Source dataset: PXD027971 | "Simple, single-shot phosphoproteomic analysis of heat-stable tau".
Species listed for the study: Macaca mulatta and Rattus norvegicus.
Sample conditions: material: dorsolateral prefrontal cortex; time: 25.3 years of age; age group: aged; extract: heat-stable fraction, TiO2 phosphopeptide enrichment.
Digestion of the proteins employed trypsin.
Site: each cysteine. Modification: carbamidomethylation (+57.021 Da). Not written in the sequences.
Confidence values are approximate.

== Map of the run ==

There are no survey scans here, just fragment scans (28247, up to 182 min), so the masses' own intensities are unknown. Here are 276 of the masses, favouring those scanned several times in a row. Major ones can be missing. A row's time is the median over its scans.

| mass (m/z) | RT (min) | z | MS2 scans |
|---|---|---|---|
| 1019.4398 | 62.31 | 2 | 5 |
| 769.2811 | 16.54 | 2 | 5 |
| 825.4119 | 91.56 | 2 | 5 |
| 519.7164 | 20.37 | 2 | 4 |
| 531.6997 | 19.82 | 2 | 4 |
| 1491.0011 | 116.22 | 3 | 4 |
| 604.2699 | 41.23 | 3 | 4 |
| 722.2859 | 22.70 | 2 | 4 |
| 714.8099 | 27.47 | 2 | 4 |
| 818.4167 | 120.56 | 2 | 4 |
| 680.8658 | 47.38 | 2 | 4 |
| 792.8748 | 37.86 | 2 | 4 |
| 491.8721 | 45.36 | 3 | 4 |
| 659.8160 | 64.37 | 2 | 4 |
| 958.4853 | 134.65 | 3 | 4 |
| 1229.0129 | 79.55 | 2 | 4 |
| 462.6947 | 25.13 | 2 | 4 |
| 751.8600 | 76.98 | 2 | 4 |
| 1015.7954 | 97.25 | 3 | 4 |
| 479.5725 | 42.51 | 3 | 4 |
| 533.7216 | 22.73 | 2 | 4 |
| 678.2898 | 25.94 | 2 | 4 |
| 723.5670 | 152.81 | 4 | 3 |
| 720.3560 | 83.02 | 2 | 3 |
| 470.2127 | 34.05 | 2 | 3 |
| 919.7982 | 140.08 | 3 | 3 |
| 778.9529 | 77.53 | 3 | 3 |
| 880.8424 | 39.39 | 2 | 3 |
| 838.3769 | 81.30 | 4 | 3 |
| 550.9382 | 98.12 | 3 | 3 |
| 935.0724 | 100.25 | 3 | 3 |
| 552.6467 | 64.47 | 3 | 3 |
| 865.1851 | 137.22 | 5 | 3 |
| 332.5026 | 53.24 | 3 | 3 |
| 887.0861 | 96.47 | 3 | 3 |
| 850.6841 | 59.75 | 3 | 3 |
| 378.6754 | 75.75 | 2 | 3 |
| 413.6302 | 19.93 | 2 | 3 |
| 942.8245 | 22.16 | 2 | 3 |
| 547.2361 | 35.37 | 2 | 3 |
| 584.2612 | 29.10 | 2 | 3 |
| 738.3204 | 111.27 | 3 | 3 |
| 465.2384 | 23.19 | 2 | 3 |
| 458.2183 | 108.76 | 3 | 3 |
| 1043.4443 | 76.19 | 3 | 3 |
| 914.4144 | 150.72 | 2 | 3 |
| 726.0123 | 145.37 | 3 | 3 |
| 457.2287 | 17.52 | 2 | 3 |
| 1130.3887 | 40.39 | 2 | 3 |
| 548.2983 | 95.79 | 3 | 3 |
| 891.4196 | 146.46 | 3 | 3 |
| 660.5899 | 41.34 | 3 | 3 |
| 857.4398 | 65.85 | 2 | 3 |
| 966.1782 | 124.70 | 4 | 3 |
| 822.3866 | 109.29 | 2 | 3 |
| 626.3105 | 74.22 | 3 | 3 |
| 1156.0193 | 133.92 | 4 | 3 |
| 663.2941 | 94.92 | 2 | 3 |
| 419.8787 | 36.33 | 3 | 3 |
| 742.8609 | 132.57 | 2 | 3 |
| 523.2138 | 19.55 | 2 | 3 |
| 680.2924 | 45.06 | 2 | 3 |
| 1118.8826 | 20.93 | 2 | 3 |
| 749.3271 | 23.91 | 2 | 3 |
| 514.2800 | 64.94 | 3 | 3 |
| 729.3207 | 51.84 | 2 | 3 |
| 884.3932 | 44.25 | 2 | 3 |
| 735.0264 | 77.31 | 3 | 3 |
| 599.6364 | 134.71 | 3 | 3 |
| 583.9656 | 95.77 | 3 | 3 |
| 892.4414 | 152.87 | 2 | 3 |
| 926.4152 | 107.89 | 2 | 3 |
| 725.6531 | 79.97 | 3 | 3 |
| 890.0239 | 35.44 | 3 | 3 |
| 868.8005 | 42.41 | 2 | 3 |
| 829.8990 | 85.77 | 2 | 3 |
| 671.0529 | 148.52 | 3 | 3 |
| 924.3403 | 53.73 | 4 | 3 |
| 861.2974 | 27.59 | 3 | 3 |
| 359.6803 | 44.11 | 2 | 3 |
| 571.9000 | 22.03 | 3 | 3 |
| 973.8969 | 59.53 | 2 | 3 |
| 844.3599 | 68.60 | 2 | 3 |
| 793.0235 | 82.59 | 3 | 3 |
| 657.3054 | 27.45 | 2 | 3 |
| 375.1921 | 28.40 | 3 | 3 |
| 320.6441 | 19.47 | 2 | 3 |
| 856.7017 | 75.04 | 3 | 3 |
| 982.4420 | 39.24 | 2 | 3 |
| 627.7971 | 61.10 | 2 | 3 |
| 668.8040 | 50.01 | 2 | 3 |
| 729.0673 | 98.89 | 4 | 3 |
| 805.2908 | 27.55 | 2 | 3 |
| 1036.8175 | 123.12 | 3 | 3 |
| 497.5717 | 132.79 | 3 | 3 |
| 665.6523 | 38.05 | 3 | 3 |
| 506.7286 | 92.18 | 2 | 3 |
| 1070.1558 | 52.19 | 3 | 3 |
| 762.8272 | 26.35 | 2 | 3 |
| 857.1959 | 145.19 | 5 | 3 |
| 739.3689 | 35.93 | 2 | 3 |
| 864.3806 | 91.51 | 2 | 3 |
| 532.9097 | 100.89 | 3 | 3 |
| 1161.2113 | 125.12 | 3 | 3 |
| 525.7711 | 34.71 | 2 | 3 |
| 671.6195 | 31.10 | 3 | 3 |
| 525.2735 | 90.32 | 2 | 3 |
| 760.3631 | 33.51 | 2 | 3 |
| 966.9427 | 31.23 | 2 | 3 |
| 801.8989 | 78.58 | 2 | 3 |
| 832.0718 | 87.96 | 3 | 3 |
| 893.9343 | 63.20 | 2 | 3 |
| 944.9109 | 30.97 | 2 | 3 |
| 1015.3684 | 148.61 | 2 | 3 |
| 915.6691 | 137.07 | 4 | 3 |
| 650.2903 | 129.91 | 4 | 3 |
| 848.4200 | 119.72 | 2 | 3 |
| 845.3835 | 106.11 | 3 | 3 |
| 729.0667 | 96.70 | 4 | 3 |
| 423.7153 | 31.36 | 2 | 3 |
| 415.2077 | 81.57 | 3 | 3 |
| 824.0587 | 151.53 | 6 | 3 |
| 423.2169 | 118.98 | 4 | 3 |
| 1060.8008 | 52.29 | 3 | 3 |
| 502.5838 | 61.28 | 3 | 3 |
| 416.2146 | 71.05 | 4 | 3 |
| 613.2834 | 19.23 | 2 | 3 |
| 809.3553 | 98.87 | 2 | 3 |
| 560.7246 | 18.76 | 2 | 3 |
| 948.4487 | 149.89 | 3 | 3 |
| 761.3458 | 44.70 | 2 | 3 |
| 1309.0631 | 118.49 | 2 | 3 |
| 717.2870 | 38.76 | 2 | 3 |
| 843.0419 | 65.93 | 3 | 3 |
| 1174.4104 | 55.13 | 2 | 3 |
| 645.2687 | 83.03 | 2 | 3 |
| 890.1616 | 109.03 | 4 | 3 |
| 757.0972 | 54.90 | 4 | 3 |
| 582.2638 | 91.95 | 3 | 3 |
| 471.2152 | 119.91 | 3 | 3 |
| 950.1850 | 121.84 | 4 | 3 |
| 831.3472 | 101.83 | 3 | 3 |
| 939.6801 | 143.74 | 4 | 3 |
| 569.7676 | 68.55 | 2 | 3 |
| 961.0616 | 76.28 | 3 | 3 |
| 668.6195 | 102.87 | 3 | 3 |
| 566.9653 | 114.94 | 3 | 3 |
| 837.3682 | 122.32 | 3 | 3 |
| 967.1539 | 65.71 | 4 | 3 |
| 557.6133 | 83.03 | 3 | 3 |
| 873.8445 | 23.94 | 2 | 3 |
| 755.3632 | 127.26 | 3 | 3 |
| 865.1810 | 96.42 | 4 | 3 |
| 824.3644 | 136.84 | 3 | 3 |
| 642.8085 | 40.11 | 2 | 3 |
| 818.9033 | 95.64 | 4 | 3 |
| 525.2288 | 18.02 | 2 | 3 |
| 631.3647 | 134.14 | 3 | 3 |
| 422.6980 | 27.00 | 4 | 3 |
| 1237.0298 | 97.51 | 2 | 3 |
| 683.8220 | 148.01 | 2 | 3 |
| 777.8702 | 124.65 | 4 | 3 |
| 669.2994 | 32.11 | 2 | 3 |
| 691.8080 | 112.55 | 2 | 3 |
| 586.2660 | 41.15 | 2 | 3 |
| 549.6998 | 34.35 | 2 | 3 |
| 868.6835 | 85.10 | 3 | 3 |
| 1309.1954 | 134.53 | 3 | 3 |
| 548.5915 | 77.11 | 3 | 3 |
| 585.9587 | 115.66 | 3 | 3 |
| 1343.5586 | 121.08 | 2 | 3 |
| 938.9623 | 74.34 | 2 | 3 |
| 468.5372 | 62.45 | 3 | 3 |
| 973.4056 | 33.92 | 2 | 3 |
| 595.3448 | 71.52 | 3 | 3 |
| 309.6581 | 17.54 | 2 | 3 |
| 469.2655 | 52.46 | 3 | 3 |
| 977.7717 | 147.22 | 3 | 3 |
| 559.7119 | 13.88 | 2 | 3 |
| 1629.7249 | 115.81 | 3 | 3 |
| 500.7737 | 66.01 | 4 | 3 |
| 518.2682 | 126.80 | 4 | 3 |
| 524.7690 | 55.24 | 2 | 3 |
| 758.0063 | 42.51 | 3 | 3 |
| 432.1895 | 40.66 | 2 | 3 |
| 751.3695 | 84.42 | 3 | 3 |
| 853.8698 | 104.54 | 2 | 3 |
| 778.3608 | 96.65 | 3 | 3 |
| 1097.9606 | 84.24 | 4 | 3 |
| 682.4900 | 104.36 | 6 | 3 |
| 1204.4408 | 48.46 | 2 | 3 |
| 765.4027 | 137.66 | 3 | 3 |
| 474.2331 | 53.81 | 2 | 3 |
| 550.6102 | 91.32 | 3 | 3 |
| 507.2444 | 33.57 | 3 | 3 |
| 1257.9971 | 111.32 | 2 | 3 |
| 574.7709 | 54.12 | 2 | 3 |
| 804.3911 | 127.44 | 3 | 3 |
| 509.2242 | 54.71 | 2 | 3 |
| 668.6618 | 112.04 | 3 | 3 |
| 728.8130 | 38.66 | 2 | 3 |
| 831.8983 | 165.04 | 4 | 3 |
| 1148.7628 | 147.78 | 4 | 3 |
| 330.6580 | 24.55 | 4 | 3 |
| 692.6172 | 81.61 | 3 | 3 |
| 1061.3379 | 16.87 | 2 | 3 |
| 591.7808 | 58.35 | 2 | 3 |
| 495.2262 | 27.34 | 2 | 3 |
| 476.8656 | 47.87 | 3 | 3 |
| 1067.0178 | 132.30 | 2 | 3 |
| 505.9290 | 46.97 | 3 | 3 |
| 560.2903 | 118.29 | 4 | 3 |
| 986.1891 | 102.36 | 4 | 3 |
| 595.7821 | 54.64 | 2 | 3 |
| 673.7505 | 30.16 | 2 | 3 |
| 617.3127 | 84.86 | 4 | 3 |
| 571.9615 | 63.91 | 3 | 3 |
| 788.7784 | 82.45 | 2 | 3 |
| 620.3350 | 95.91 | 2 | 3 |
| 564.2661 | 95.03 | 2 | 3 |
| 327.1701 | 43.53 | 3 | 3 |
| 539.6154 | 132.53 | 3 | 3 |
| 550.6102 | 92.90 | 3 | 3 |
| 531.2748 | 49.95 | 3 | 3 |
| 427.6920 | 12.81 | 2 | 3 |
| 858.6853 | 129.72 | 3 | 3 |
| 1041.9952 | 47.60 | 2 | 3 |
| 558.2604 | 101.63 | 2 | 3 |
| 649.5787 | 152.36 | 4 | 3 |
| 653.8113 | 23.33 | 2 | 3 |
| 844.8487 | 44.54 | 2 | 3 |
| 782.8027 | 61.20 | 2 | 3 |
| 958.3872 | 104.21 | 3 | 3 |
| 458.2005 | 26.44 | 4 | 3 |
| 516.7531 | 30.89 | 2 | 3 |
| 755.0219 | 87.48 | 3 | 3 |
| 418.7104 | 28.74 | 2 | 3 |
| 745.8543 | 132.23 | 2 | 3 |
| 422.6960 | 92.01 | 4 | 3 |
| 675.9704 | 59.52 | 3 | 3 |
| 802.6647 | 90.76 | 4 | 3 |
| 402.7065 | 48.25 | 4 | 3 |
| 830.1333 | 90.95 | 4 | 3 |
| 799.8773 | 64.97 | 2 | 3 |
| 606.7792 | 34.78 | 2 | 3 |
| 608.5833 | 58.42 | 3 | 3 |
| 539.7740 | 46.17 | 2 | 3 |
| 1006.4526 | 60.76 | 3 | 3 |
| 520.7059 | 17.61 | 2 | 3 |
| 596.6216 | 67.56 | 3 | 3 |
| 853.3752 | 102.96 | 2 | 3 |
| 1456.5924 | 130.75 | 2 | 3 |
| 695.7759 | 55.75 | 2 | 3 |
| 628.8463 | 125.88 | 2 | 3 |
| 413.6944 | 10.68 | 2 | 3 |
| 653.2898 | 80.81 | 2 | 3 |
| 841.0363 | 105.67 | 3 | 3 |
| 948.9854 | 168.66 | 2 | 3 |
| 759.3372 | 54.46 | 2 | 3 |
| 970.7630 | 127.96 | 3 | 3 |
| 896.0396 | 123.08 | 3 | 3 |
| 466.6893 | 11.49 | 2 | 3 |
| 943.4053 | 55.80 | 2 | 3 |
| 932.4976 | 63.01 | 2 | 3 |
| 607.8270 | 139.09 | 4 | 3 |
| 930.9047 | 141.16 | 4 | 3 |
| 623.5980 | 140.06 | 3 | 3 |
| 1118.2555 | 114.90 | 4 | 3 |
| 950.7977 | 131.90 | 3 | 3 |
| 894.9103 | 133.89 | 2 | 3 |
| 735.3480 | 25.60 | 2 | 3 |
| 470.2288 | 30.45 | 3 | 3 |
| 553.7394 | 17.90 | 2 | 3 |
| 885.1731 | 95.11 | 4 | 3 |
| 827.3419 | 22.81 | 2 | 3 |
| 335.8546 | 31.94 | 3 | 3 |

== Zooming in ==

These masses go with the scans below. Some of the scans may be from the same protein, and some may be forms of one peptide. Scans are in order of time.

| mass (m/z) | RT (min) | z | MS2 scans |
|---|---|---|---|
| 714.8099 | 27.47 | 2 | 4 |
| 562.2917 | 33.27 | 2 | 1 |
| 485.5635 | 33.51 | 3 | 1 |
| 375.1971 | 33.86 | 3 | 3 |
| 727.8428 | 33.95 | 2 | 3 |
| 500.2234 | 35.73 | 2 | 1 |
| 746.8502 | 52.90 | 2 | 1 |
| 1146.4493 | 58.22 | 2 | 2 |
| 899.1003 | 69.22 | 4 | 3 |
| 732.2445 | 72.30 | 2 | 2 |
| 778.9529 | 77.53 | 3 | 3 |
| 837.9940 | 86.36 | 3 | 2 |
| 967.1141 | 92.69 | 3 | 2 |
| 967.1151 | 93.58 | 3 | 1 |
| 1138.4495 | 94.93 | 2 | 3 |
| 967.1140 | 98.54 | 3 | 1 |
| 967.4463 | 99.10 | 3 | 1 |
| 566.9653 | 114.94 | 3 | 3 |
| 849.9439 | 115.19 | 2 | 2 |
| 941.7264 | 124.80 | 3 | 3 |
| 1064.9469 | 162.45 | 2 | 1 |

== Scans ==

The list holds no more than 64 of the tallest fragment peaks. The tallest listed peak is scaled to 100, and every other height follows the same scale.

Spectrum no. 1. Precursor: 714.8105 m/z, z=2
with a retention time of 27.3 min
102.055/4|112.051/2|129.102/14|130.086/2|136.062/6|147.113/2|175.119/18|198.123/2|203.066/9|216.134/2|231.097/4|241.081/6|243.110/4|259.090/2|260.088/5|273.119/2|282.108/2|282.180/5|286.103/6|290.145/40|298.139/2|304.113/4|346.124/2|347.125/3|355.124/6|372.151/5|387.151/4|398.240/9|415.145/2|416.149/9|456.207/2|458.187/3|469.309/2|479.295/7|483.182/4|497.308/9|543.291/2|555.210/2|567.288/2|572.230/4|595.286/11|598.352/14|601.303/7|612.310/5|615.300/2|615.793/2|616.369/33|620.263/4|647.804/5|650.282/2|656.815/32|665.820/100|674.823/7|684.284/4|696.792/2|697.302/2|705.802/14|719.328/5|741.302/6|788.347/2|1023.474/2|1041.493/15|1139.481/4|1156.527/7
Fragment assignments:
y1	175.119
y2	290.145
y6	620.263
y7	719.328
y11 2+	650.282
b4	543.291
b10	1139.481
y2-NH3	273.119
y8-H3PO4	788.347
y11-H3PO4 2+	601.303
b5-H3PO4	612.310
b10-H3PO4	1041.493
b11-H3PO4	1156.527
a1	102.055
p-H3PO4 2+	665.820
p-H2O 2+	705.802
SGD internal	260.088
Peptide: EKRES[Phospho]VASGDDR - very strong
Source protein: Microtubule-associated protein 1B (EGK_16567, G7MU92)

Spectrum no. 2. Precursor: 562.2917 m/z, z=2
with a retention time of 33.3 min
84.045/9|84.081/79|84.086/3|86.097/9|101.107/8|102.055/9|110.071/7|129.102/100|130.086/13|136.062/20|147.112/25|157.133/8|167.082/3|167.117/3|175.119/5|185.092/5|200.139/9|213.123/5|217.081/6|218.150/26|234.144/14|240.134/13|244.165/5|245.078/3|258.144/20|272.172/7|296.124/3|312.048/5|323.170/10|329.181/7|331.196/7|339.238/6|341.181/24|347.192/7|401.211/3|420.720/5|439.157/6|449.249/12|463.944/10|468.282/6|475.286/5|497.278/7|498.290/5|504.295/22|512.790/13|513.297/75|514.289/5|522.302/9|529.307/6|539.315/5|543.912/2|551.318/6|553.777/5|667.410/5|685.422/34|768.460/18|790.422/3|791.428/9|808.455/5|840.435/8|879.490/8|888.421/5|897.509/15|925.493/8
Fragment assignments:
y1	147.112
y2	218.150
y3	347.192
y4	475.286
y6	685.422
b2	258.144
b3	439.157
y1-H2O	129.102
y1-NH3	130.086
y2-H2O	200.139
y3-H2O	329.181
y6-H2O	667.410
y7-H3PO4	768.460
y8-H3PO4	897.509
b2-H2O	240.134
b3-H3PO4	341.181
b5-H3PO4	551.318
b7-H3PO4	808.455
b7-H2O	888.421
b8-H3PO4	879.490
a1	101.107
p-H3PO4 2+	513.297
p-NH3 2+	553.777
PLK internal	339.238
PLKE internal	468.282
PLKEA internal	539.315
Imm-E-H2O	84.045
Imm-K-NH3	84.081
Imm-L/I	86.097
Imm-E	102.055
Peptide: KET[Phospho]PLKEAK - very strong
Source protein: Microtubule-associated protein 1B (EGK_16567, G7MU92)

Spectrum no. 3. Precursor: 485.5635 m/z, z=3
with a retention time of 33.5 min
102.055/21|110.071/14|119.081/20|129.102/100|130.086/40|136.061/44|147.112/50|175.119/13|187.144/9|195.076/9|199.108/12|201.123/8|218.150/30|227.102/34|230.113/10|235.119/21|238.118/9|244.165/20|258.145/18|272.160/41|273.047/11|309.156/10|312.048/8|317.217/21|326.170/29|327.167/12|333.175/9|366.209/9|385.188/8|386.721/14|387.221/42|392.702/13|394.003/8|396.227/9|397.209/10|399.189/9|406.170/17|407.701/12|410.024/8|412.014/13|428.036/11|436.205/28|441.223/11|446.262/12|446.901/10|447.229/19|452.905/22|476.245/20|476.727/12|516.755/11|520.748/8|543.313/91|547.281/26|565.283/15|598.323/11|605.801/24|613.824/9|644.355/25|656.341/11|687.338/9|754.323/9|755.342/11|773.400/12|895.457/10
Fragment assignments:
y1	147.112
y2	218.150
y3	317.217
y4	446.262
y5	543.313
y5 2+	272.160
y6	644.355
y7	773.400
b2	258.145
b6 2+	406.170
y1-H2O	129.102
y1-NH3	130.086
y2-NH3	201.123
b3-H3PO4	327.167
b7-H3PO4 2+	407.701
b9-H3PO4 2+	520.748
b11-H3PO4 2+	605.801
p-H3PO4 3+	452.905
PEV internal	326.170
PEVA internal	397.209
Imm-E	102.055
Peptide: KES[Phospho]KEETPEVAK - very strong
Source protein: Microtubule-associated protein 1B (EGK_16567, G7MU92)

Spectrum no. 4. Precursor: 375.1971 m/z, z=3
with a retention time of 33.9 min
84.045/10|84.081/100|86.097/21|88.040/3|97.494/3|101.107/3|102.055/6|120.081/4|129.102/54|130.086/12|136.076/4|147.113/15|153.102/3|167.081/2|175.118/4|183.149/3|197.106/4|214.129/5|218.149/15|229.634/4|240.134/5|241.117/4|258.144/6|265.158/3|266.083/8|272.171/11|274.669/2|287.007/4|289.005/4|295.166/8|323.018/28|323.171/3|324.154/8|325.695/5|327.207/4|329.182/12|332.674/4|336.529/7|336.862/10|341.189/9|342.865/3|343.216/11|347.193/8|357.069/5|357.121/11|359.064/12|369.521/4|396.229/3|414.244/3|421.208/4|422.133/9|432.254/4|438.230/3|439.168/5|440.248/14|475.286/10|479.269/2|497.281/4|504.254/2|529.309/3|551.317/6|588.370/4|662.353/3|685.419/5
Same neutral mass as scan 2, in a different charge state. Recurring here: that scan's b2, y1, y2, y3, y4 and y6.
Fragment assignments:
y1	147.113
y2	218.149
y3	347.193
y4	475.286
y5	588.370
y6	685.419
y6 2+	343.216
b2	258.144
y1-H2O	129.102
y1-NH3	130.086
y3-H2O	329.182
y4-NH3 2+	229.634
b2-H2O	240.134
b2-NH3	241.117
b3-NH3	422.133
b4-H3PO4	438.230
b5-H3PO4	551.317
b8-H3PO4 2+	440.248
a1	101.107
p-NH3 3+	369.521
Imm-E-H2O	84.045
Imm-K-NH3	84.081
Imm-L/I	86.097
Imm-E	102.055
Peptide: KET[Phospho]PLKEAK - very strong
Source protein: Microtubule-associated protein 1B (EGK_16567, G7MU92)

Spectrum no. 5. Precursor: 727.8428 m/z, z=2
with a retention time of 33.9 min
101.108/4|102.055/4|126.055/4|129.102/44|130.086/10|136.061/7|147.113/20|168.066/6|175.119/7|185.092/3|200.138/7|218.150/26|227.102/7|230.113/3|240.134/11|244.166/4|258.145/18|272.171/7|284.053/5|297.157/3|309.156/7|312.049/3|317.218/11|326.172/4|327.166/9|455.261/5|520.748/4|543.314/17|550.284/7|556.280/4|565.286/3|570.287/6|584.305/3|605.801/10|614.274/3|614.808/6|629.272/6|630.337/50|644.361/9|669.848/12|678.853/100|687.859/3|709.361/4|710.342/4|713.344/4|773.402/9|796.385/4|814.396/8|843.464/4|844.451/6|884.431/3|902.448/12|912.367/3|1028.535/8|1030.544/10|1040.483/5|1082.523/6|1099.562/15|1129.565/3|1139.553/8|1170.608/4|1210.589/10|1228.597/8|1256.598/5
The same neutral mass as scan 3, in a different charge state and at about the same time. Shared peaks include that scan's b2, y1, y2, y3, y5, y6 and y7.
Fragment assignments:
y1	147.113
y2	218.150
y3	317.218
y5	543.314
y6	644.361
y7	773.402
y8	902.448
y9	1030.544
b2	258.145
b7	912.367
y1-H2O	129.102
y1-NH3	130.086
y2-H2O	200.138
y8-H2O	884.431
y10-H3PO4	1099.562
y10-H3PO4 2+	550.284
y11-H3PO4	1228.597
y11-H3PO4 2+	614.808
b2-H2O	240.134
b3-H3PO4	327.166
b4-H3PO4	455.261
b5-H3PO4	584.305
b6-H3PO4	713.344
b7-H3PO4	814.396
b9-H3PO4	1040.483
b9-H3PO4 2+	520.748
b10-H3PO4	1139.553
b10-H3PO4 2+	570.287
b11-H3PO4	1210.589
b11-H3PO4 2+	605.801
a1	101.108
p-H3PO4 2+	678.853
PE internal	227.102
PEV internal	326.172
Imm-E	102.055
Peptide: KES[Phospho]KEETPEVAK - very strong
Source protein: Microtubule-associated protein 1B (EGK_16567, G7MU92)

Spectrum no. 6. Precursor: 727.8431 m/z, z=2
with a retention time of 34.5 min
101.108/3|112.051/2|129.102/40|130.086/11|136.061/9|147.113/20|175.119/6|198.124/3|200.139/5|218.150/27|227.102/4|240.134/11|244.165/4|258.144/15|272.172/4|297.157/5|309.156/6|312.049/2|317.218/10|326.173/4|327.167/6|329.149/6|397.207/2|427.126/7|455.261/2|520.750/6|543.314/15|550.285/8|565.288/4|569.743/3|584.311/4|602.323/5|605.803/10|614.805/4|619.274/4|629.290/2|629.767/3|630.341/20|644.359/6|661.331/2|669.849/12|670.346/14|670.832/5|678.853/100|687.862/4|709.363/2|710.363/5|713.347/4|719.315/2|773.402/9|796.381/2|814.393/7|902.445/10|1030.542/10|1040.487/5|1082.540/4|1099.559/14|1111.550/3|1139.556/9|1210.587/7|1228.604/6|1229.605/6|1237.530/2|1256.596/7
The same precursor as scan 5. The peaks in common include scan 5's y1, y2, y3, y5, y6, y7, y8 and y9.
Fragment assignments:
y1	147.113
y2	218.150
y3	317.218
y5	543.314
y6	644.359
y7	773.402
y8	902.445
y9	1030.542
b2	258.144
b10	1237.530
b10 2+	619.274
y1-H2O	129.102
y1-NH3	130.086
y2-H2O	200.139
y10-H3PO4	1099.559
y10-H3PO4 2+	550.285
y11-H3PO4	1228.604
y11-H3PO4 2+	614.805
b2-H2O	240.134
b3-H3PO4	327.167
b4-H3PO4	455.261
b6-H3PO4	713.347
b7-H3PO4	814.393
b9-H3PO4	1040.487
b9-H3PO4 2+	520.750
b10-H3PO4	1139.556
b11-H3PO4	1210.587
b11-H3PO4 2+	605.803
a1	101.108
p-H3PO4 2+	678.853
PE internal	227.102
PEV internal	326.173
PEVA internal	397.207
y11-H3PO4 isotope	1229.605
Peptide: KES[Phospho]KEETPEVAK - very strong
Source protein: Microtubule-associated protein 1B (EGK_16567, G7MU92)

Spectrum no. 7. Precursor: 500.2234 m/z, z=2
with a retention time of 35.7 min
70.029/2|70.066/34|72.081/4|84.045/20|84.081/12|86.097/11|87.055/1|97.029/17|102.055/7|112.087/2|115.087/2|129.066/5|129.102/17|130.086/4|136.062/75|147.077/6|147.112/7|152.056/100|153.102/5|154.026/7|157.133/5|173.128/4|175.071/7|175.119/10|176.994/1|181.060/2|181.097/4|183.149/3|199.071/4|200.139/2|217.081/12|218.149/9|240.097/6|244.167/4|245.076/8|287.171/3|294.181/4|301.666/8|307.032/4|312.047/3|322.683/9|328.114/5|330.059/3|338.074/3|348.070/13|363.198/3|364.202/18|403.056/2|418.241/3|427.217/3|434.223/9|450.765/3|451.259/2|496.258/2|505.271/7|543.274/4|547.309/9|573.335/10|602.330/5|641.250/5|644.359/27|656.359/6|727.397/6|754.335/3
Fragment assignments:
y1	147.112
y2	218.149
y4	434.223
y5	547.309
y6	644.359
y6 2+	322.683
b2	175.071
y1-H2O	129.102
y1-NH3	130.086
y2-H2O	200.139
y7-H3PO4	727.397
y7-H3PO4 2+	364.202
b3-H2O	338.074
a2	147.077
PLSE internal	427.217
Imm-P	70.066
Imm-E-H2O	84.045
Imm-K-NH3	84.081
Imm-L/I	86.097
Imm-E	102.055
Peptide: SST[Phospho]PLSEAK - very strong
Source protein: Microtubule-associated protein 1B (EGK_16567, G7MU92)

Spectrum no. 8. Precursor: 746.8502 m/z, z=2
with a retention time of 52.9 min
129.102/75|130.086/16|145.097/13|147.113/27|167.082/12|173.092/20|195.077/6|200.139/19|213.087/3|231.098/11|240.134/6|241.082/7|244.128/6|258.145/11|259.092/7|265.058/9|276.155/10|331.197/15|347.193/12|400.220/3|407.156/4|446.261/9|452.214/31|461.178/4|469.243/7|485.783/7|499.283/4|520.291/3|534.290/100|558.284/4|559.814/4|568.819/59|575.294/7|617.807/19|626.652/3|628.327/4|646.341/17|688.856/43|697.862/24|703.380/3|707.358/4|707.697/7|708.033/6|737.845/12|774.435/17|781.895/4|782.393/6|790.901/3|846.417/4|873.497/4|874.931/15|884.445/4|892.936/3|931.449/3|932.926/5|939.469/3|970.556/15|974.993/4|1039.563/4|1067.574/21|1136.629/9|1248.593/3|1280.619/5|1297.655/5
Fragment assignments:
y1	147.113
y2	276.155
y3	347.193
y4	446.261
y6	646.341
y7	774.435
y8	873.497
y9	970.556
y9 2+	485.783
y11 2+	617.807
b2	259.092
y1-H2O	129.102
y1-NH3	130.086
y2-H2O	258.145
y6-H2O	628.327
y10-H3PO4 2+	520.291
y11-H3PO4	1136.629
y11-H3PO4 2+	568.819
b2-H2O	241.082
a2	231.098
p-H3PO4 2+	697.862
p-H2O 2+	737.845
PS[Phospho]PV internal	461.178
Peptide: EEPS[Phospho]PVKAEVAEK - very strong
Source protein: Microtubule-associated protein 1B (EGK_16567, G7MU92)

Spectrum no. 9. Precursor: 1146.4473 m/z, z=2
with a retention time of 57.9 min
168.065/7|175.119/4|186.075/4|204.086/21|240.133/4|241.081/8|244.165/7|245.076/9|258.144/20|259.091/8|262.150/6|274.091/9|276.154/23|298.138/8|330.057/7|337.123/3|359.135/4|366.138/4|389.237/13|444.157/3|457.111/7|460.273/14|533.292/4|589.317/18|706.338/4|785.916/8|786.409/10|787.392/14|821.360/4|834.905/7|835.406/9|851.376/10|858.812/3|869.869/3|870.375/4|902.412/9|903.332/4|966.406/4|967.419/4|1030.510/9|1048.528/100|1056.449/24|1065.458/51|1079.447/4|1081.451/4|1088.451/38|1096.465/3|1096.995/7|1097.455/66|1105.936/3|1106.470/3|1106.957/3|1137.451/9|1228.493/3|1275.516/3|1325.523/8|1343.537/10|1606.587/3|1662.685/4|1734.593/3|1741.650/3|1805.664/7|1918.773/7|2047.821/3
Fragment assignments:
y2	276.154
y3	389.237
y4	460.273
y5	589.317
y7	851.376
y8	966.406
y2-H2O	258.144
y8-CH4SO	902.412
b3-H2O	298.138
b12-H3PO4	1228.493
b13-H3PO4	1343.537
b17-H3PO4	1805.664
b17-H3PO4 2+	903.332
b18-H3PO4	1918.773
p-H3PO4 2+	1097.455
Peptide: ESVAS[Phospho]GDDRAEEDM[Oxidation]DEALEK - very weak; ESVAS[Phospho]GDDRAEEDM[Oxidation]DEAIEK - very weak; ES[Phospho]VASGDDRAEEDM[Oxidation]DEALEK - very weak
Source protein: Microtubule-associated protein 1B (EGK_16567, G7MU92)

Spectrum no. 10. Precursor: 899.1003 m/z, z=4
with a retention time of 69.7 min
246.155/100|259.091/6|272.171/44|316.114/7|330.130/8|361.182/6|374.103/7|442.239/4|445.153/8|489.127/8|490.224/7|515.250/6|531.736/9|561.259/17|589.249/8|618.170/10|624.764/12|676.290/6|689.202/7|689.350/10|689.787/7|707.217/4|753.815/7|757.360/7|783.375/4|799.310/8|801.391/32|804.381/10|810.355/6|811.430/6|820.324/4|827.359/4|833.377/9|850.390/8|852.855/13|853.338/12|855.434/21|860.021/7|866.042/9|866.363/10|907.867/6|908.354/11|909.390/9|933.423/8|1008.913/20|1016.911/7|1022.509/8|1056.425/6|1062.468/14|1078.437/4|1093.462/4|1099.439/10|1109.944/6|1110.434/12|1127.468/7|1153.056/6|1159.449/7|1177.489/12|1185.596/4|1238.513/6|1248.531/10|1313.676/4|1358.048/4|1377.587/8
Fragment assignments:
y2	246.155
y3	361.182
y4	490.224
y5	561.259
y6	689.350
y7	804.381
y8	933.423
y9	1062.468
y9 2+	531.736
y10	1177.489
y10 2+	589.249
y11	1248.531
y11 2+	624.764
y12	1377.587
y13 2+	753.815
b3	330.130
b4	445.153
b6	707.217
y18-H3PO4 2+	1016.911
y20-H3PO4 2+	1109.944
y22-H3PO4 2+	1238.513
b6-H2O	689.202
EE internal	259.091
DEA internal	316.114
Peptide: AEEDM[Oxidation]DEAIEKGEAEQS[Phospho]EEEADEEDKAEDAR - very strong
Source protein: Microtubule-associated protein 1B (EGK_16567, G7MU92)

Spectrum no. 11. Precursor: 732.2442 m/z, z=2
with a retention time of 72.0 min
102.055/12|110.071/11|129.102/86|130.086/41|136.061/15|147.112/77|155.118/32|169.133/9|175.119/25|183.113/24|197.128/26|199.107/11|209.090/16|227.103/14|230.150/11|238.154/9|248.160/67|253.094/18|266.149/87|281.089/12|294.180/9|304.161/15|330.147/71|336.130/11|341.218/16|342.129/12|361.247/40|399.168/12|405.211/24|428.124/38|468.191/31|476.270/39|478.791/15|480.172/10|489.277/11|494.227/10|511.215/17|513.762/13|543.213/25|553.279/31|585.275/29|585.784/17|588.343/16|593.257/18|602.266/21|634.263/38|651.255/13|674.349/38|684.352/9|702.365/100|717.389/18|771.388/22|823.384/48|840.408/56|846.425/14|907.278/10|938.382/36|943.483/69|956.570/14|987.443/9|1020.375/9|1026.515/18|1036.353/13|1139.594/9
Fragment assignments:
y1	147.112
y2	248.160
y3	361.247
y4	476.270
y6	702.365
y8	1036.353
b2	281.089
b3	428.124
y1-H2O	129.102
y1-NH3	130.086
y2-H2O	230.150
y6-H2O	684.352
y7-H3PO4	771.388
y8-H3PO4	938.382
y9-H3PO4 2+	543.213
b2-H3PO4	183.113
b3-H3PO4	330.147
a2	253.094
PED internal	342.129
Imm-E	102.055
Peptide: S[Phospho]LM[Oxidation]S[Phospho]S[Phospho]PEDLTK - strong
Source protein: Microtubule-associated protein 1B (EGK_16567, G7MU92)

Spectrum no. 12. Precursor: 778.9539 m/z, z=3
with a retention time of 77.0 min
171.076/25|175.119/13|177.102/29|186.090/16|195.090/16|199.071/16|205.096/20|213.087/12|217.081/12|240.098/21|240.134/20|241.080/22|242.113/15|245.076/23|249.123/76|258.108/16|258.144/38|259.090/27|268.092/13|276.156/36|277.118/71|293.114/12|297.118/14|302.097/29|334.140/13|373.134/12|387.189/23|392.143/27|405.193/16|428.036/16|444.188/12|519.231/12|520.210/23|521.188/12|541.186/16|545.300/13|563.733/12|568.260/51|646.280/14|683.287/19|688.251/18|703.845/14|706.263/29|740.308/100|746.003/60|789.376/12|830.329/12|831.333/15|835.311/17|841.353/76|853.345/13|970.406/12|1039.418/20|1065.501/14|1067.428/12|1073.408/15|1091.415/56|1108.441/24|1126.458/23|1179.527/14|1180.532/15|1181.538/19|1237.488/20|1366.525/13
Fragment assignments:
y2	276.156
y3	405.193
y4	568.260
y5	683.287
y6	740.308
y7	841.353
y8	970.406
b2	277.118
b3	392.143
b4	521.188
b7	706.263
b8	853.345
y2-H2O	258.144
y3-H2O	387.189
y9-H3PO4	1039.418
y9-H3PO4 2+	520.210
y10-H3PO4	1126.458
y10-H3PO4 2+	563.733
y15-H3PO4 2+	830.329
b7-H2O	688.251
b8-H2O	835.311
a2	249.123
GF-CO internal	177.102
ES-H2O internal	199.071
GF internal	205.096
ES internal	217.081
EGA-H2O internal	240.098
EE-H2O internal	241.080
ED internal	245.076
EGA internal	258.108
EE internal	259.090
YE internal	293.114
DEG internal	302.097
GFE internal	334.140
DEGA internal	373.134
Peptide: FEDEGAGFEESS[Phospho]ETGDYEEK - strong; FEDEGAGFEES[Phospho]SETGDYEEK - very weak
Source protein: Microtubule-associated protein 1B (EGK_16567, G7MU92)

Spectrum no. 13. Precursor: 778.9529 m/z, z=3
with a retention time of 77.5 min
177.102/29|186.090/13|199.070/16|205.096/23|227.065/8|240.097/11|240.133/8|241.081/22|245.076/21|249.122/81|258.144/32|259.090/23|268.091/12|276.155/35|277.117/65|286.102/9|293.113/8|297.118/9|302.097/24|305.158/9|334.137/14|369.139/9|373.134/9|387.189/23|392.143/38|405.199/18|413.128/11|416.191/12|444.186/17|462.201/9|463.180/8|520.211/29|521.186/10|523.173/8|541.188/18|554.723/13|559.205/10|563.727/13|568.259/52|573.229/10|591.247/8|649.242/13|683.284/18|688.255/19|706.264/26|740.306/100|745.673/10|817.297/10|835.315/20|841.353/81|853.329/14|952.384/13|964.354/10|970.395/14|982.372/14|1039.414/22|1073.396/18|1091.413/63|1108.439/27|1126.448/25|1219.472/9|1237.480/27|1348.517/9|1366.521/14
Same precursor as scan 12. Shared peaks include scan 12's b8, y2, y3, y4, y5, y6, y7 and y8.
Fragment assignments:
y2	276.155
y3	405.199
y4	568.259
y5	683.284
y6	740.306
y7	841.353
y8	970.395
b2	277.117
b3	392.143
b4	521.186
b6	649.242
b7	706.264
b8	853.329
b9	982.372
y2-H2O	258.144
y3-H2O	387.189
y8-H2O	952.384
y9-H3PO4	1039.414
y9-H3PO4 2+	520.211
y10-H3PO4	1126.448
y10-H3PO4 2+	563.727
b7-H2O	688.255
b8-H2O	835.315
a2	249.122
GF-CO internal	177.102
GF internal	205.096
ED-H2O internal	227.065
EE-H2O internal	241.081
ED internal	245.076
EE internal	259.090
YE internal	293.113
DEG internal	302.097
GFE internal	334.137
DEGA internal	373.134
GFEE internal	463.180
Peptide: FEDEGAGFEESS[Phospho]ETGDYEEK - strong
Source protein: Microtubule-associated protein 1B (EGK_16567, G7MU92)

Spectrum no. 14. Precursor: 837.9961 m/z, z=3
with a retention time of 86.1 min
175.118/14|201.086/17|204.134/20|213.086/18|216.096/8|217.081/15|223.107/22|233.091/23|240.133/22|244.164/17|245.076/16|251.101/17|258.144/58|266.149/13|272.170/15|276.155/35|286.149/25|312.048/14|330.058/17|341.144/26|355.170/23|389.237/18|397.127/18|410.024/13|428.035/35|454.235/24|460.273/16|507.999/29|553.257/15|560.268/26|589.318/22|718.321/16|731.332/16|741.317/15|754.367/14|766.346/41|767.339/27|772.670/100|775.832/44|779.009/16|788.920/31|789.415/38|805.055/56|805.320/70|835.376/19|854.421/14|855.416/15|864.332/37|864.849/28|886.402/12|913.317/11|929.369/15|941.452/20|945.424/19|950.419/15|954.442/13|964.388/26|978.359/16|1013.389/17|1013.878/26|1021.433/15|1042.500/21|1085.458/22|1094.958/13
Fragment assignments:
y2	276.155
y3	389.237
y4	460.273
y5	589.318
y7	835.376
y8	950.419
y12 2+	718.321
y13 2+	775.832
b2	286.149
y2-H2O	258.144
b3-H3PO4	355.170
b4-H3PO4	454.235
b8-H3PO4	864.332
b16-H3PO4 2+	913.317
b18-H3PO4 2+	1013.389
p-H3PO4 3+	805.320
Peptide: RES[Phospho]VAS[Phospho]GDDRAEEDMDEALEK - weak; RES[Phospho]VAS[Phospho]GDDRAEEDMDEAIEK - weak
Source protein: Microtubule-associated protein 1B (EGK_16567, G7MU92)

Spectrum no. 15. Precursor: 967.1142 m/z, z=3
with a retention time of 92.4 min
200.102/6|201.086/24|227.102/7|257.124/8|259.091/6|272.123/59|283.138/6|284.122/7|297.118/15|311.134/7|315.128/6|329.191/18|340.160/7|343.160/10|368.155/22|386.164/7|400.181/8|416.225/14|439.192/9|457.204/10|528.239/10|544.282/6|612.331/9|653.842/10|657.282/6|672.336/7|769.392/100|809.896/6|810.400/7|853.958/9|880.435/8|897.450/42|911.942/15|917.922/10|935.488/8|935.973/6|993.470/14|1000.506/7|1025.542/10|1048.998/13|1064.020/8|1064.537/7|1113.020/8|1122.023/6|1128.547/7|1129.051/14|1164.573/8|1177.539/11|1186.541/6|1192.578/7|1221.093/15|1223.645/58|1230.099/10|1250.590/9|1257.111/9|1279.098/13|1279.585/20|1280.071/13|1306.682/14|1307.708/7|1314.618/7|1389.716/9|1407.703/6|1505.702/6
Fragment assignments:
y3	329.191
y4	416.225
y5	544.282
y7	672.336
y8	769.392
y9	897.450
y10	1025.542
y12	1223.645
y12 2+	612.331
y14	1505.702
y15 2+	809.896
y17 2+	911.942
y18 2+	993.470
y20 2+	1122.023
y21 2+	1186.541
y23 2+	1250.590
y24 2+	1279.098
y25 2+	1314.618
b3	272.123
b4	343.160
b5	400.181
b6	457.204
b7	528.239
b8	657.282
y4-NH3 2+	200.102
y9-NH3	880.435
y13-H3PO4	1306.682
y13-H3PO4 2+	653.842
y19-NH3 2+	1048.998
y20-H2O 2+	1113.020
y21-H2O 2+	1177.539
y24-H3PO4 2+	1230.099
b6-H2O	439.192
AE internal	201.086
GAQ internal	257.124
EE internal	259.091
QPG internal	283.138
EAGG internal	315.128
y15 2+ isotope	810.400
Peptide: AAEAGGAEEQYGFLTT[Phospho]PTKQPGAQSPGR - very strong
Source protein: Microtubule-associated protein 1B (EGK_16567, G7MU92)

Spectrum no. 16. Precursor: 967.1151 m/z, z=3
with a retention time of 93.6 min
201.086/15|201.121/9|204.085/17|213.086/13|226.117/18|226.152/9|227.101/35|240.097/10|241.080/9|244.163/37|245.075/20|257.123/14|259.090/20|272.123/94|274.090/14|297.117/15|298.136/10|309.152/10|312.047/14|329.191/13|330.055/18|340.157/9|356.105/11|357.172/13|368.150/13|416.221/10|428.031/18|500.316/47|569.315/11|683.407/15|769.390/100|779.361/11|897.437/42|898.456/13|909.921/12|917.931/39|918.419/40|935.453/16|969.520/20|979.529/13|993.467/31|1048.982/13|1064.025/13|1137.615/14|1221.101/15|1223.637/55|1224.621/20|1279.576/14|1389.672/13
Same precursor as scan 15. The peaks in common include that scan's b3, y3, y4, y8, y9, y12 and y18 2+.
Fragment assignments:
y3	329.191
y4	416.221
y8	769.390
y9	897.437
y12	1223.637
y18 2+	993.467
b3	272.123
y19-NH3 2+	1048.982
PGA internal	226.117
GAQ internal	257.123
Peptide: AAEAGGAEEQYGFLTT[Phospho]PTKQPGAQSPGR - weak; AAEAGGAEEQY[Phospho]GFLTTPTKQPGAQSPGR - very weak; AAEAGGAEEQYGFLT[Phospho]TPTKQPGAQSPGR - very weak
Source protein: Microtubule-associated protein 1B (EGK_16567, G7MU92)

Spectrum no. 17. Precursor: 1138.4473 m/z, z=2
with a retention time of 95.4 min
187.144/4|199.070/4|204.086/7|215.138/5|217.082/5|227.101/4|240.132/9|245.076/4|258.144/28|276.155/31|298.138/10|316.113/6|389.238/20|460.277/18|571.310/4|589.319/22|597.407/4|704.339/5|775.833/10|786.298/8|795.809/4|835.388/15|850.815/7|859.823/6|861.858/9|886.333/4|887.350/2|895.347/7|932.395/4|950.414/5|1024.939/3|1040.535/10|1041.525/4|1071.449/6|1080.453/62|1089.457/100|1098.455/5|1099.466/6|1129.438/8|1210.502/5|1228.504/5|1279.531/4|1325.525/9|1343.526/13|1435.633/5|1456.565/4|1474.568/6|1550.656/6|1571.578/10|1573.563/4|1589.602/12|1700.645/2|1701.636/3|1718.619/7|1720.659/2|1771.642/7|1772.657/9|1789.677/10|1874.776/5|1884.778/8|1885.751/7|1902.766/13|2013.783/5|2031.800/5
Fragment assignments:
y2	276.155
y3	389.238
y4	460.277
y5	589.319
y6	704.339
y7	835.388
y8	950.414
y11	1279.531
y12	1435.633
y13	1550.656
y13 2+	775.833
y15 2+	861.858
b2	217.082
y2-H2O	258.144
y5-H2O	571.310
y8-H2O	932.395
y19-H3PO4 2+	1024.939
b2-H2O	199.070
b3-H2O	298.138
b11-H3PO4	1099.466
b12-H3PO4	1228.504
b13-H3PO4	1343.526
b14-H3PO4	1474.568
b15-H3PO4	1589.602
b16-H3PO4 2+	859.823
b17-H3PO4	1789.677
b17-H3PO4 2+	895.347
b18-H3PO4	1902.766
b19-H3PO4	2031.800
p-H3PO4 2+	1089.457
p-H2O 2+	1129.438
ED internal	245.076
DEA internal	316.113
Peptide: ESVAS[Phospho]GDDRAEEDMDEALEK - weak; ESVAS[Phospho]GDDRAEEDMDEAIEK - weak; ES[Phospho]VASGDDRAEEDMDEALEK - very weak
Source protein: Microtubule-associated protein 1B (EGK_16567, G7MU92)

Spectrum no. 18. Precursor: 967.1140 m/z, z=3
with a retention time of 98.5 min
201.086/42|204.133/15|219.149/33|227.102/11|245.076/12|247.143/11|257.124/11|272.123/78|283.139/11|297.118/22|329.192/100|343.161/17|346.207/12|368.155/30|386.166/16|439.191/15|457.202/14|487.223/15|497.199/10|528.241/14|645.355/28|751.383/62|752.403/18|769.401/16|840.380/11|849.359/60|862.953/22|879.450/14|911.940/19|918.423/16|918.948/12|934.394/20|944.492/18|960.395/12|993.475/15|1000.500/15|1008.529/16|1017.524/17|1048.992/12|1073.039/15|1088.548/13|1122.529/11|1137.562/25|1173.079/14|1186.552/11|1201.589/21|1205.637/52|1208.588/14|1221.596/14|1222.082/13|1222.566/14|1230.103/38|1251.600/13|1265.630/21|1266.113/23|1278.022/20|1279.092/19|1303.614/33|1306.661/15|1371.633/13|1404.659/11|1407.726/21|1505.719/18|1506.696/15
The same precursor as scan 15, but 6 min later. A modification may sit on another residue here, which would move the fragments between the two sites. Shared peaks include that scan's b6, b7, y3, y14, y17 2+, y18 2+, y21 2+ and y24 2+.
Fragment assignments:
y3	329.192
y8	849.359
y12	1303.614
y13	1404.659
y14	1505.719
y17 2+	911.940
y18 2+	993.475
y21 2+	1186.552
y24 2+	1279.092
b3	272.123
b4	343.161
b6	457.202
b7	528.241
y8-H3PO4	751.383
y9-H3PO4	879.450
y9-NH3	960.395
y12-H3PO4	1205.637
y14-H3PO4	1407.726
y17-H3PO4 2+	862.953
y18-H3PO4 2+	944.492
y19-H3PO4 2+	1008.529
y19-NH3 2+	1048.992
y20-H3PO4 2+	1073.039
y21-H3PO4 2+	1137.562
y22-H3PO4 2+	1173.079
y23-H3PO4 2+	1201.589
y24-H3PO4 2+	1230.103
y25-H3PO4 2+	1265.630
b6-H2O	439.191
AE internal	201.086
GAQ internal	257.124
QPG internal	283.139
Peptide: AAEAGGAEEQYGFLTTPTKQPGAQS[Phospho]PGR - very strong
Source protein: Microtubule-associated protein 1B (EGK_16567, G7MU92)

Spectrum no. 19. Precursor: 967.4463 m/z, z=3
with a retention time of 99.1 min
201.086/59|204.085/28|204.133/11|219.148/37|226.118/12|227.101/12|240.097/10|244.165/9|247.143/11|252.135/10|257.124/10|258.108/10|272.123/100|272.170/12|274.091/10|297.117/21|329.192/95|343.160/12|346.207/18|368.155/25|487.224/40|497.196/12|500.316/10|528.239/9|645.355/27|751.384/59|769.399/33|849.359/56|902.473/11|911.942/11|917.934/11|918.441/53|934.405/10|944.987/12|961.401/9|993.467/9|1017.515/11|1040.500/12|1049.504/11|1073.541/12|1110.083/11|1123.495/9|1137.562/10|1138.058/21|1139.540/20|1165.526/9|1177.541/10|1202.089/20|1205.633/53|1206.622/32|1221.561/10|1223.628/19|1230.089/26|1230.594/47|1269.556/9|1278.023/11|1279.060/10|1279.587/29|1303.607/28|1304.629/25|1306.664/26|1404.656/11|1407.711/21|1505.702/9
Fragment assignments:
y3	329.192
y8	849.359
y12	1303.607
y13	1404.656
y14	1505.702
y17 2+	911.942
y18 2+	993.467
b3	272.123
b4	343.160
b7	528.239
y8-H3PO4	751.384
y12-H3PO4	1205.633
y21-H3PO4 2+	1137.562
y21-H2O 2+	1177.541
y24-H3PO4 2+	1230.089
PGA internal	226.118
EAG-H2O internal	240.097
GAQ internal	257.124
EAG internal	258.108
y21-H3PO4 2+ isotope	1138.058
y24-H3PO4 2+ isotope	1230.594
Peptide: AAEAGGAEEQYGFLTTPTKQPGAQS[Phospho]PGR at M+1 - strong
Source protein: Microtubule-associated protein 1B (EGK_16567, G7MU92)

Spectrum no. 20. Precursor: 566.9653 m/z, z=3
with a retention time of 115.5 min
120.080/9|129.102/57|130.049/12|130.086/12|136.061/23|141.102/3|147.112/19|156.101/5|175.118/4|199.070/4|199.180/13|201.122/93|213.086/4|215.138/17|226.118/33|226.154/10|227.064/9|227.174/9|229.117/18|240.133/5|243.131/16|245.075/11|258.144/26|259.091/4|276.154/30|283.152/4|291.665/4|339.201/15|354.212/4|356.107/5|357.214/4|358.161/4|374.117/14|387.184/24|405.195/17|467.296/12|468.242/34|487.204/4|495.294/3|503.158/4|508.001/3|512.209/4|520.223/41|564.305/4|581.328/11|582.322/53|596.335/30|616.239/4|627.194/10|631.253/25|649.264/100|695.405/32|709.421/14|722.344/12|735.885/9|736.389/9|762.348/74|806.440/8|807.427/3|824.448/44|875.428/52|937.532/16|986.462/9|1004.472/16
Fragment assignments:
y1	147.112
y2	276.154
y3	405.195
y4	520.223
y5	649.264
y6	762.348
y7	875.428
y8	1004.472
y12 2+	735.885
b2	229.117
b3	357.214
b5	582.322
b5 2+	291.665
b6	695.405
b7	824.448
b8	937.532
y1-H2O	129.102
y1-NH3	130.086
y2-H2O	258.144
y3-H2O	387.184
y5-H2O	631.253
y8-H2O	986.462
b3-H2O	339.201
b5-H2O	564.305
b5-NH3 2+	283.152
b7-H2O	806.440
b7-NH3	807.427
b10-H2O 2+	581.328
a2	201.122
LI-CO internal	199.180
LE-CO internal	215.138
PQ internal	226.118
KP internal	226.154
ED-H2O internal	227.064
LI internal	227.174
LE internal	243.131
ED internal	245.075
EE internal	259.091
KPQ internal	354.212
EDE-H2O internal	356.107
IED internal	358.161
EDE internal	374.117
IKPQ internal	467.296
PQLE internal	468.242
IEDE internal	487.204
EDEE internal	503.158
y12 2+ isotope	736.389
Peptide: DIKPQLELIEDEEK - very strong
Source protein: Microtubule-associated protein 1B (EGK_16567, G7MU92)

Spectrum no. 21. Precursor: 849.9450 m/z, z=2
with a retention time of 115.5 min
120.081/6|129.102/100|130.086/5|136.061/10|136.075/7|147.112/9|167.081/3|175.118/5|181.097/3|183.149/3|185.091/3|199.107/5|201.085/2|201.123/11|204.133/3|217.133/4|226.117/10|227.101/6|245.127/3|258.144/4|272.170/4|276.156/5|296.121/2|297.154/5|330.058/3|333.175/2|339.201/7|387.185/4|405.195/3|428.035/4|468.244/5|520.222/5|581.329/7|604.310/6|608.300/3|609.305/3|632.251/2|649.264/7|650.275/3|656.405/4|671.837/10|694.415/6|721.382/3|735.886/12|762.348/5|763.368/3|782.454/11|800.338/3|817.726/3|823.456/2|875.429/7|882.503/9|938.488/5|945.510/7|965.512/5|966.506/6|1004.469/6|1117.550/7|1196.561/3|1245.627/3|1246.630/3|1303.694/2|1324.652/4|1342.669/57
Same neutral mass as scan 20, in a different charge state and at about the same time. Shared peaks include that scan's y2, y3, y4, y5, y6, y7, y8 and y12 2+.
Fragment assignments:
y1	147.112
y2	276.156
y3	405.195
y4	520.222
y5	649.264
y6	762.348
y7	875.429
y8	1004.469
y9	1117.550
y10	1245.627
y11	1342.669
y11 2+	671.837
y12 2+	735.886
y1-H2O	129.102
y1-NH3	130.086
y2-H2O	258.144
y3-H2O	387.185
y11-H2O	1324.652
b3-H2O	339.201
b10-H2O 2+	581.329
a2	201.123
PQLE internal	468.244
PQLELI internal	694.415
y10 isotope	1246.630
Peptide: DIKPQLELIEDEEK - very strong
Source protein: Microtubule-associated protein 1B (EGK_16567, G7MU92)

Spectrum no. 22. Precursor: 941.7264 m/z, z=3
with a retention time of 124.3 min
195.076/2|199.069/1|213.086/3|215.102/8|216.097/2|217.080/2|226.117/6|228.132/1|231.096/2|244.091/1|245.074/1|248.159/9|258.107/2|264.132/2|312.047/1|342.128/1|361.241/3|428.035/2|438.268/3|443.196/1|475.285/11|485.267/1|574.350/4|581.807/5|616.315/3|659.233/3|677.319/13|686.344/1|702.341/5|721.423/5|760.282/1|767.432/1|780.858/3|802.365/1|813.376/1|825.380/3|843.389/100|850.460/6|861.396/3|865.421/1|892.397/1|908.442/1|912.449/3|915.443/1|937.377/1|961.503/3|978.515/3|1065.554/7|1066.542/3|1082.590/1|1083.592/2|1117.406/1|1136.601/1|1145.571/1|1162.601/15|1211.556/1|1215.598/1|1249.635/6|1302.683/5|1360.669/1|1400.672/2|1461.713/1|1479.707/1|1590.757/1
Fragment assignments:
y2	248.159
y3	361.241
y4	475.285
y5	574.350
y6	721.423
y7	850.460
y8	978.515
y9	1065.554
y10	1162.601
y10 2+	581.807
y11	1249.635
y13	1479.707
b2	215.102
y8-NH3	961.503
y10-NH3	1145.571
y11-H2O 2+	616.315
y12-H2O	1360.669
y13-H2O	1461.713
y14-H2O	1590.757
b6-H3PO4	659.233
b7-H3PO4	760.282
b10-H3PO4	1117.406
Peptide: DVMS[Phospho]DETNNEETESPSQEFVNITK - moderate; DVMSDET[Phospho]NNEETESPSQEFVNITK - very weak; DVMSDETNNEETES[Phospho]PSQEFVNITK - very weak; DVMSDETNNEET[Phospho]ESPSQEFVNITK - very weak
Source protein: Microtubule-associated protein 1B (EGK_16567, G7MU92)

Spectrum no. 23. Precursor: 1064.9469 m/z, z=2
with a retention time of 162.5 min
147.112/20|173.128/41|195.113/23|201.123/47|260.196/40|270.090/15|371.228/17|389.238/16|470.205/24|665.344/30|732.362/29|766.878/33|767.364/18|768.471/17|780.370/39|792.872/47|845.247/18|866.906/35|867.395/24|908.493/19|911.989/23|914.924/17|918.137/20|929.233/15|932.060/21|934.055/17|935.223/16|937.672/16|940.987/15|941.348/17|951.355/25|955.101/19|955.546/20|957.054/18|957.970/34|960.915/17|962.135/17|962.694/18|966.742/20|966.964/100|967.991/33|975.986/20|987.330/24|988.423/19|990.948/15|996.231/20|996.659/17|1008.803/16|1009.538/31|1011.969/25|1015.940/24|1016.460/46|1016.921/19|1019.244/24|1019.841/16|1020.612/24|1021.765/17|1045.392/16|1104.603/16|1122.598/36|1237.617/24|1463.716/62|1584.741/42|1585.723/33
Fragment assignments:
y1	147.112
y2	260.196
y3	389.238
y5	665.344
y6	780.370
y9	1122.598
y10	1237.617
y12	1463.716
y12 2+	732.362
b2	201.123
y3-H2O	371.228
y9-H2O	1104.603
y13-H3PO4 2+	766.878
a2	173.128
p-H3PO4 2+	1015.940
Peptide: SLMS[Phospho]S[Phospho]PEDLTKDFEELK - strong; S[Phospho]LMSS[Phospho]PEDLTKDFEELK - very weak
Source protein: Microtubule-associated protein 1B (EGK_16567, G7MU92)

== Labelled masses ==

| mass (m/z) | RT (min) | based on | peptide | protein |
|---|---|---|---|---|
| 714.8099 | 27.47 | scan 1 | EKRES[Phospho]VASGDDR | Microtubule-associated protein 1B (G7MU92) |
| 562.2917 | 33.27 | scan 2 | KET[Phospho]PLKEAK | Microtubule-associated protein 1B (G7MU92) |
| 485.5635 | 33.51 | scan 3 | KES[Phospho]KEETPEVAK | Microtubule-associated protein 1B (G7MU92) |
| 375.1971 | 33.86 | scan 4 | KET[Phospho]PLKEAK | Microtubule-associated protein 1B (G7MU92) |
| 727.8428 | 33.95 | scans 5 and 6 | KES[Phospho]KEETPEVAK | Microtubule-associated protein 1B (G7MU92) |
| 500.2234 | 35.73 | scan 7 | SST[Phospho]PLSEAK | Microtubule-associated protein 1B (G7MU92) |
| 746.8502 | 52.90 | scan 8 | EEPS[Phospho]PVKAEVAEK | Microtubule-associated protein 1B (G7MU92) |
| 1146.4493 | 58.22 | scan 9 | ESVAS[Phospho]GDDRAEEDM[Oxidation]DEALEK (site uncertain) | Microtubule-associated protein 1B (G7MU92) |
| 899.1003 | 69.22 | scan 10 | AEEDM[Oxidation]DEAIEKGEAEQS[Phospho]EEEADEEDKAEDAR | Microtubule-associated protein 1B (G7MU92) |
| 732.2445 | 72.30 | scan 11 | S[Phospho]LM[Oxidation]S[Phospho]S[Phospho]PEDLTK | Microtubule-associated protein 1B (G7MU92) |
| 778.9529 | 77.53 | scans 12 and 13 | FEDEGAGFEESS[Phospho]ETGDYEEK | Microtubule-associated protein 1B (G7MU92) |
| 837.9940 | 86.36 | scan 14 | RES[Phospho]VAS[Phospho]GDDRAEEDMDEALEK (I or L uncertain) | Microtubule-associated protein 1B (G7MU92) |
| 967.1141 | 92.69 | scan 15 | AAEAGGAEEQYGFLTT[Phospho]PTKQPGAQSPGR | Microtubule-associated protein 1B (G7MU92) |
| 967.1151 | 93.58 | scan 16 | AAEAGGAEEQYGFLTT[Phospho]PTKQPGAQSPGR (site uncertain) | Microtubule-associated protein 1B (G7MU92) |
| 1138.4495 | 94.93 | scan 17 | ESVAS[Phospho]GDDRAEEDMDEALEK (site uncertain) | Microtubule-associated protein 1B (G7MU92) |
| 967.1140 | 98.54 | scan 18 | AAEAGGAEEQYGFLTTPTKQPGAQS[Phospho]PGR | Microtubule-associated protein 1B (G7MU92) |
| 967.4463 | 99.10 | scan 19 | AAEAGGAEEQYGFLTTPTKQPGAQS[Phospho]PGR at M+1 | Microtubule-associated protein 1B (G7MU92) |
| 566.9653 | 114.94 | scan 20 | DIKPQLELIEDEEK | Microtubule-associated protein 1B (G7MU92) |
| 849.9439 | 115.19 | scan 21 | DIKPQLELIEDEEK | Microtubule-associated protein 1B (G7MU92) |
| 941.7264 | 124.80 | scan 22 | DVMS[Phospho]DETNNEETESPSQEFVNITK (site uncertain) | Microtubule-associated protein 1B (G7MU92) |
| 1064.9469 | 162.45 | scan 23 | SLMS[Phospho]S[Phospho]PEDLTKDFEELK (site uncertain) | Microtubule-associated protein 1B (G7MU92) |

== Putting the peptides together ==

- Scans 1, 2, 3, 4, 5, 6, 7, 8, 9, 10, 11, 12, 13, 14, 15, 16, 17, 18, 19, 20, 21, 22 and 23: 14 peptides of Microtubule-associated protein 1B (EGK_16567, G7MU92). These scans cover residues 559-570, 611-623, 702-710, 742-750, 828-844, 853-866, 926-945, 988-1030, 1052-1079 and 1141-1164 of its 2468 residues.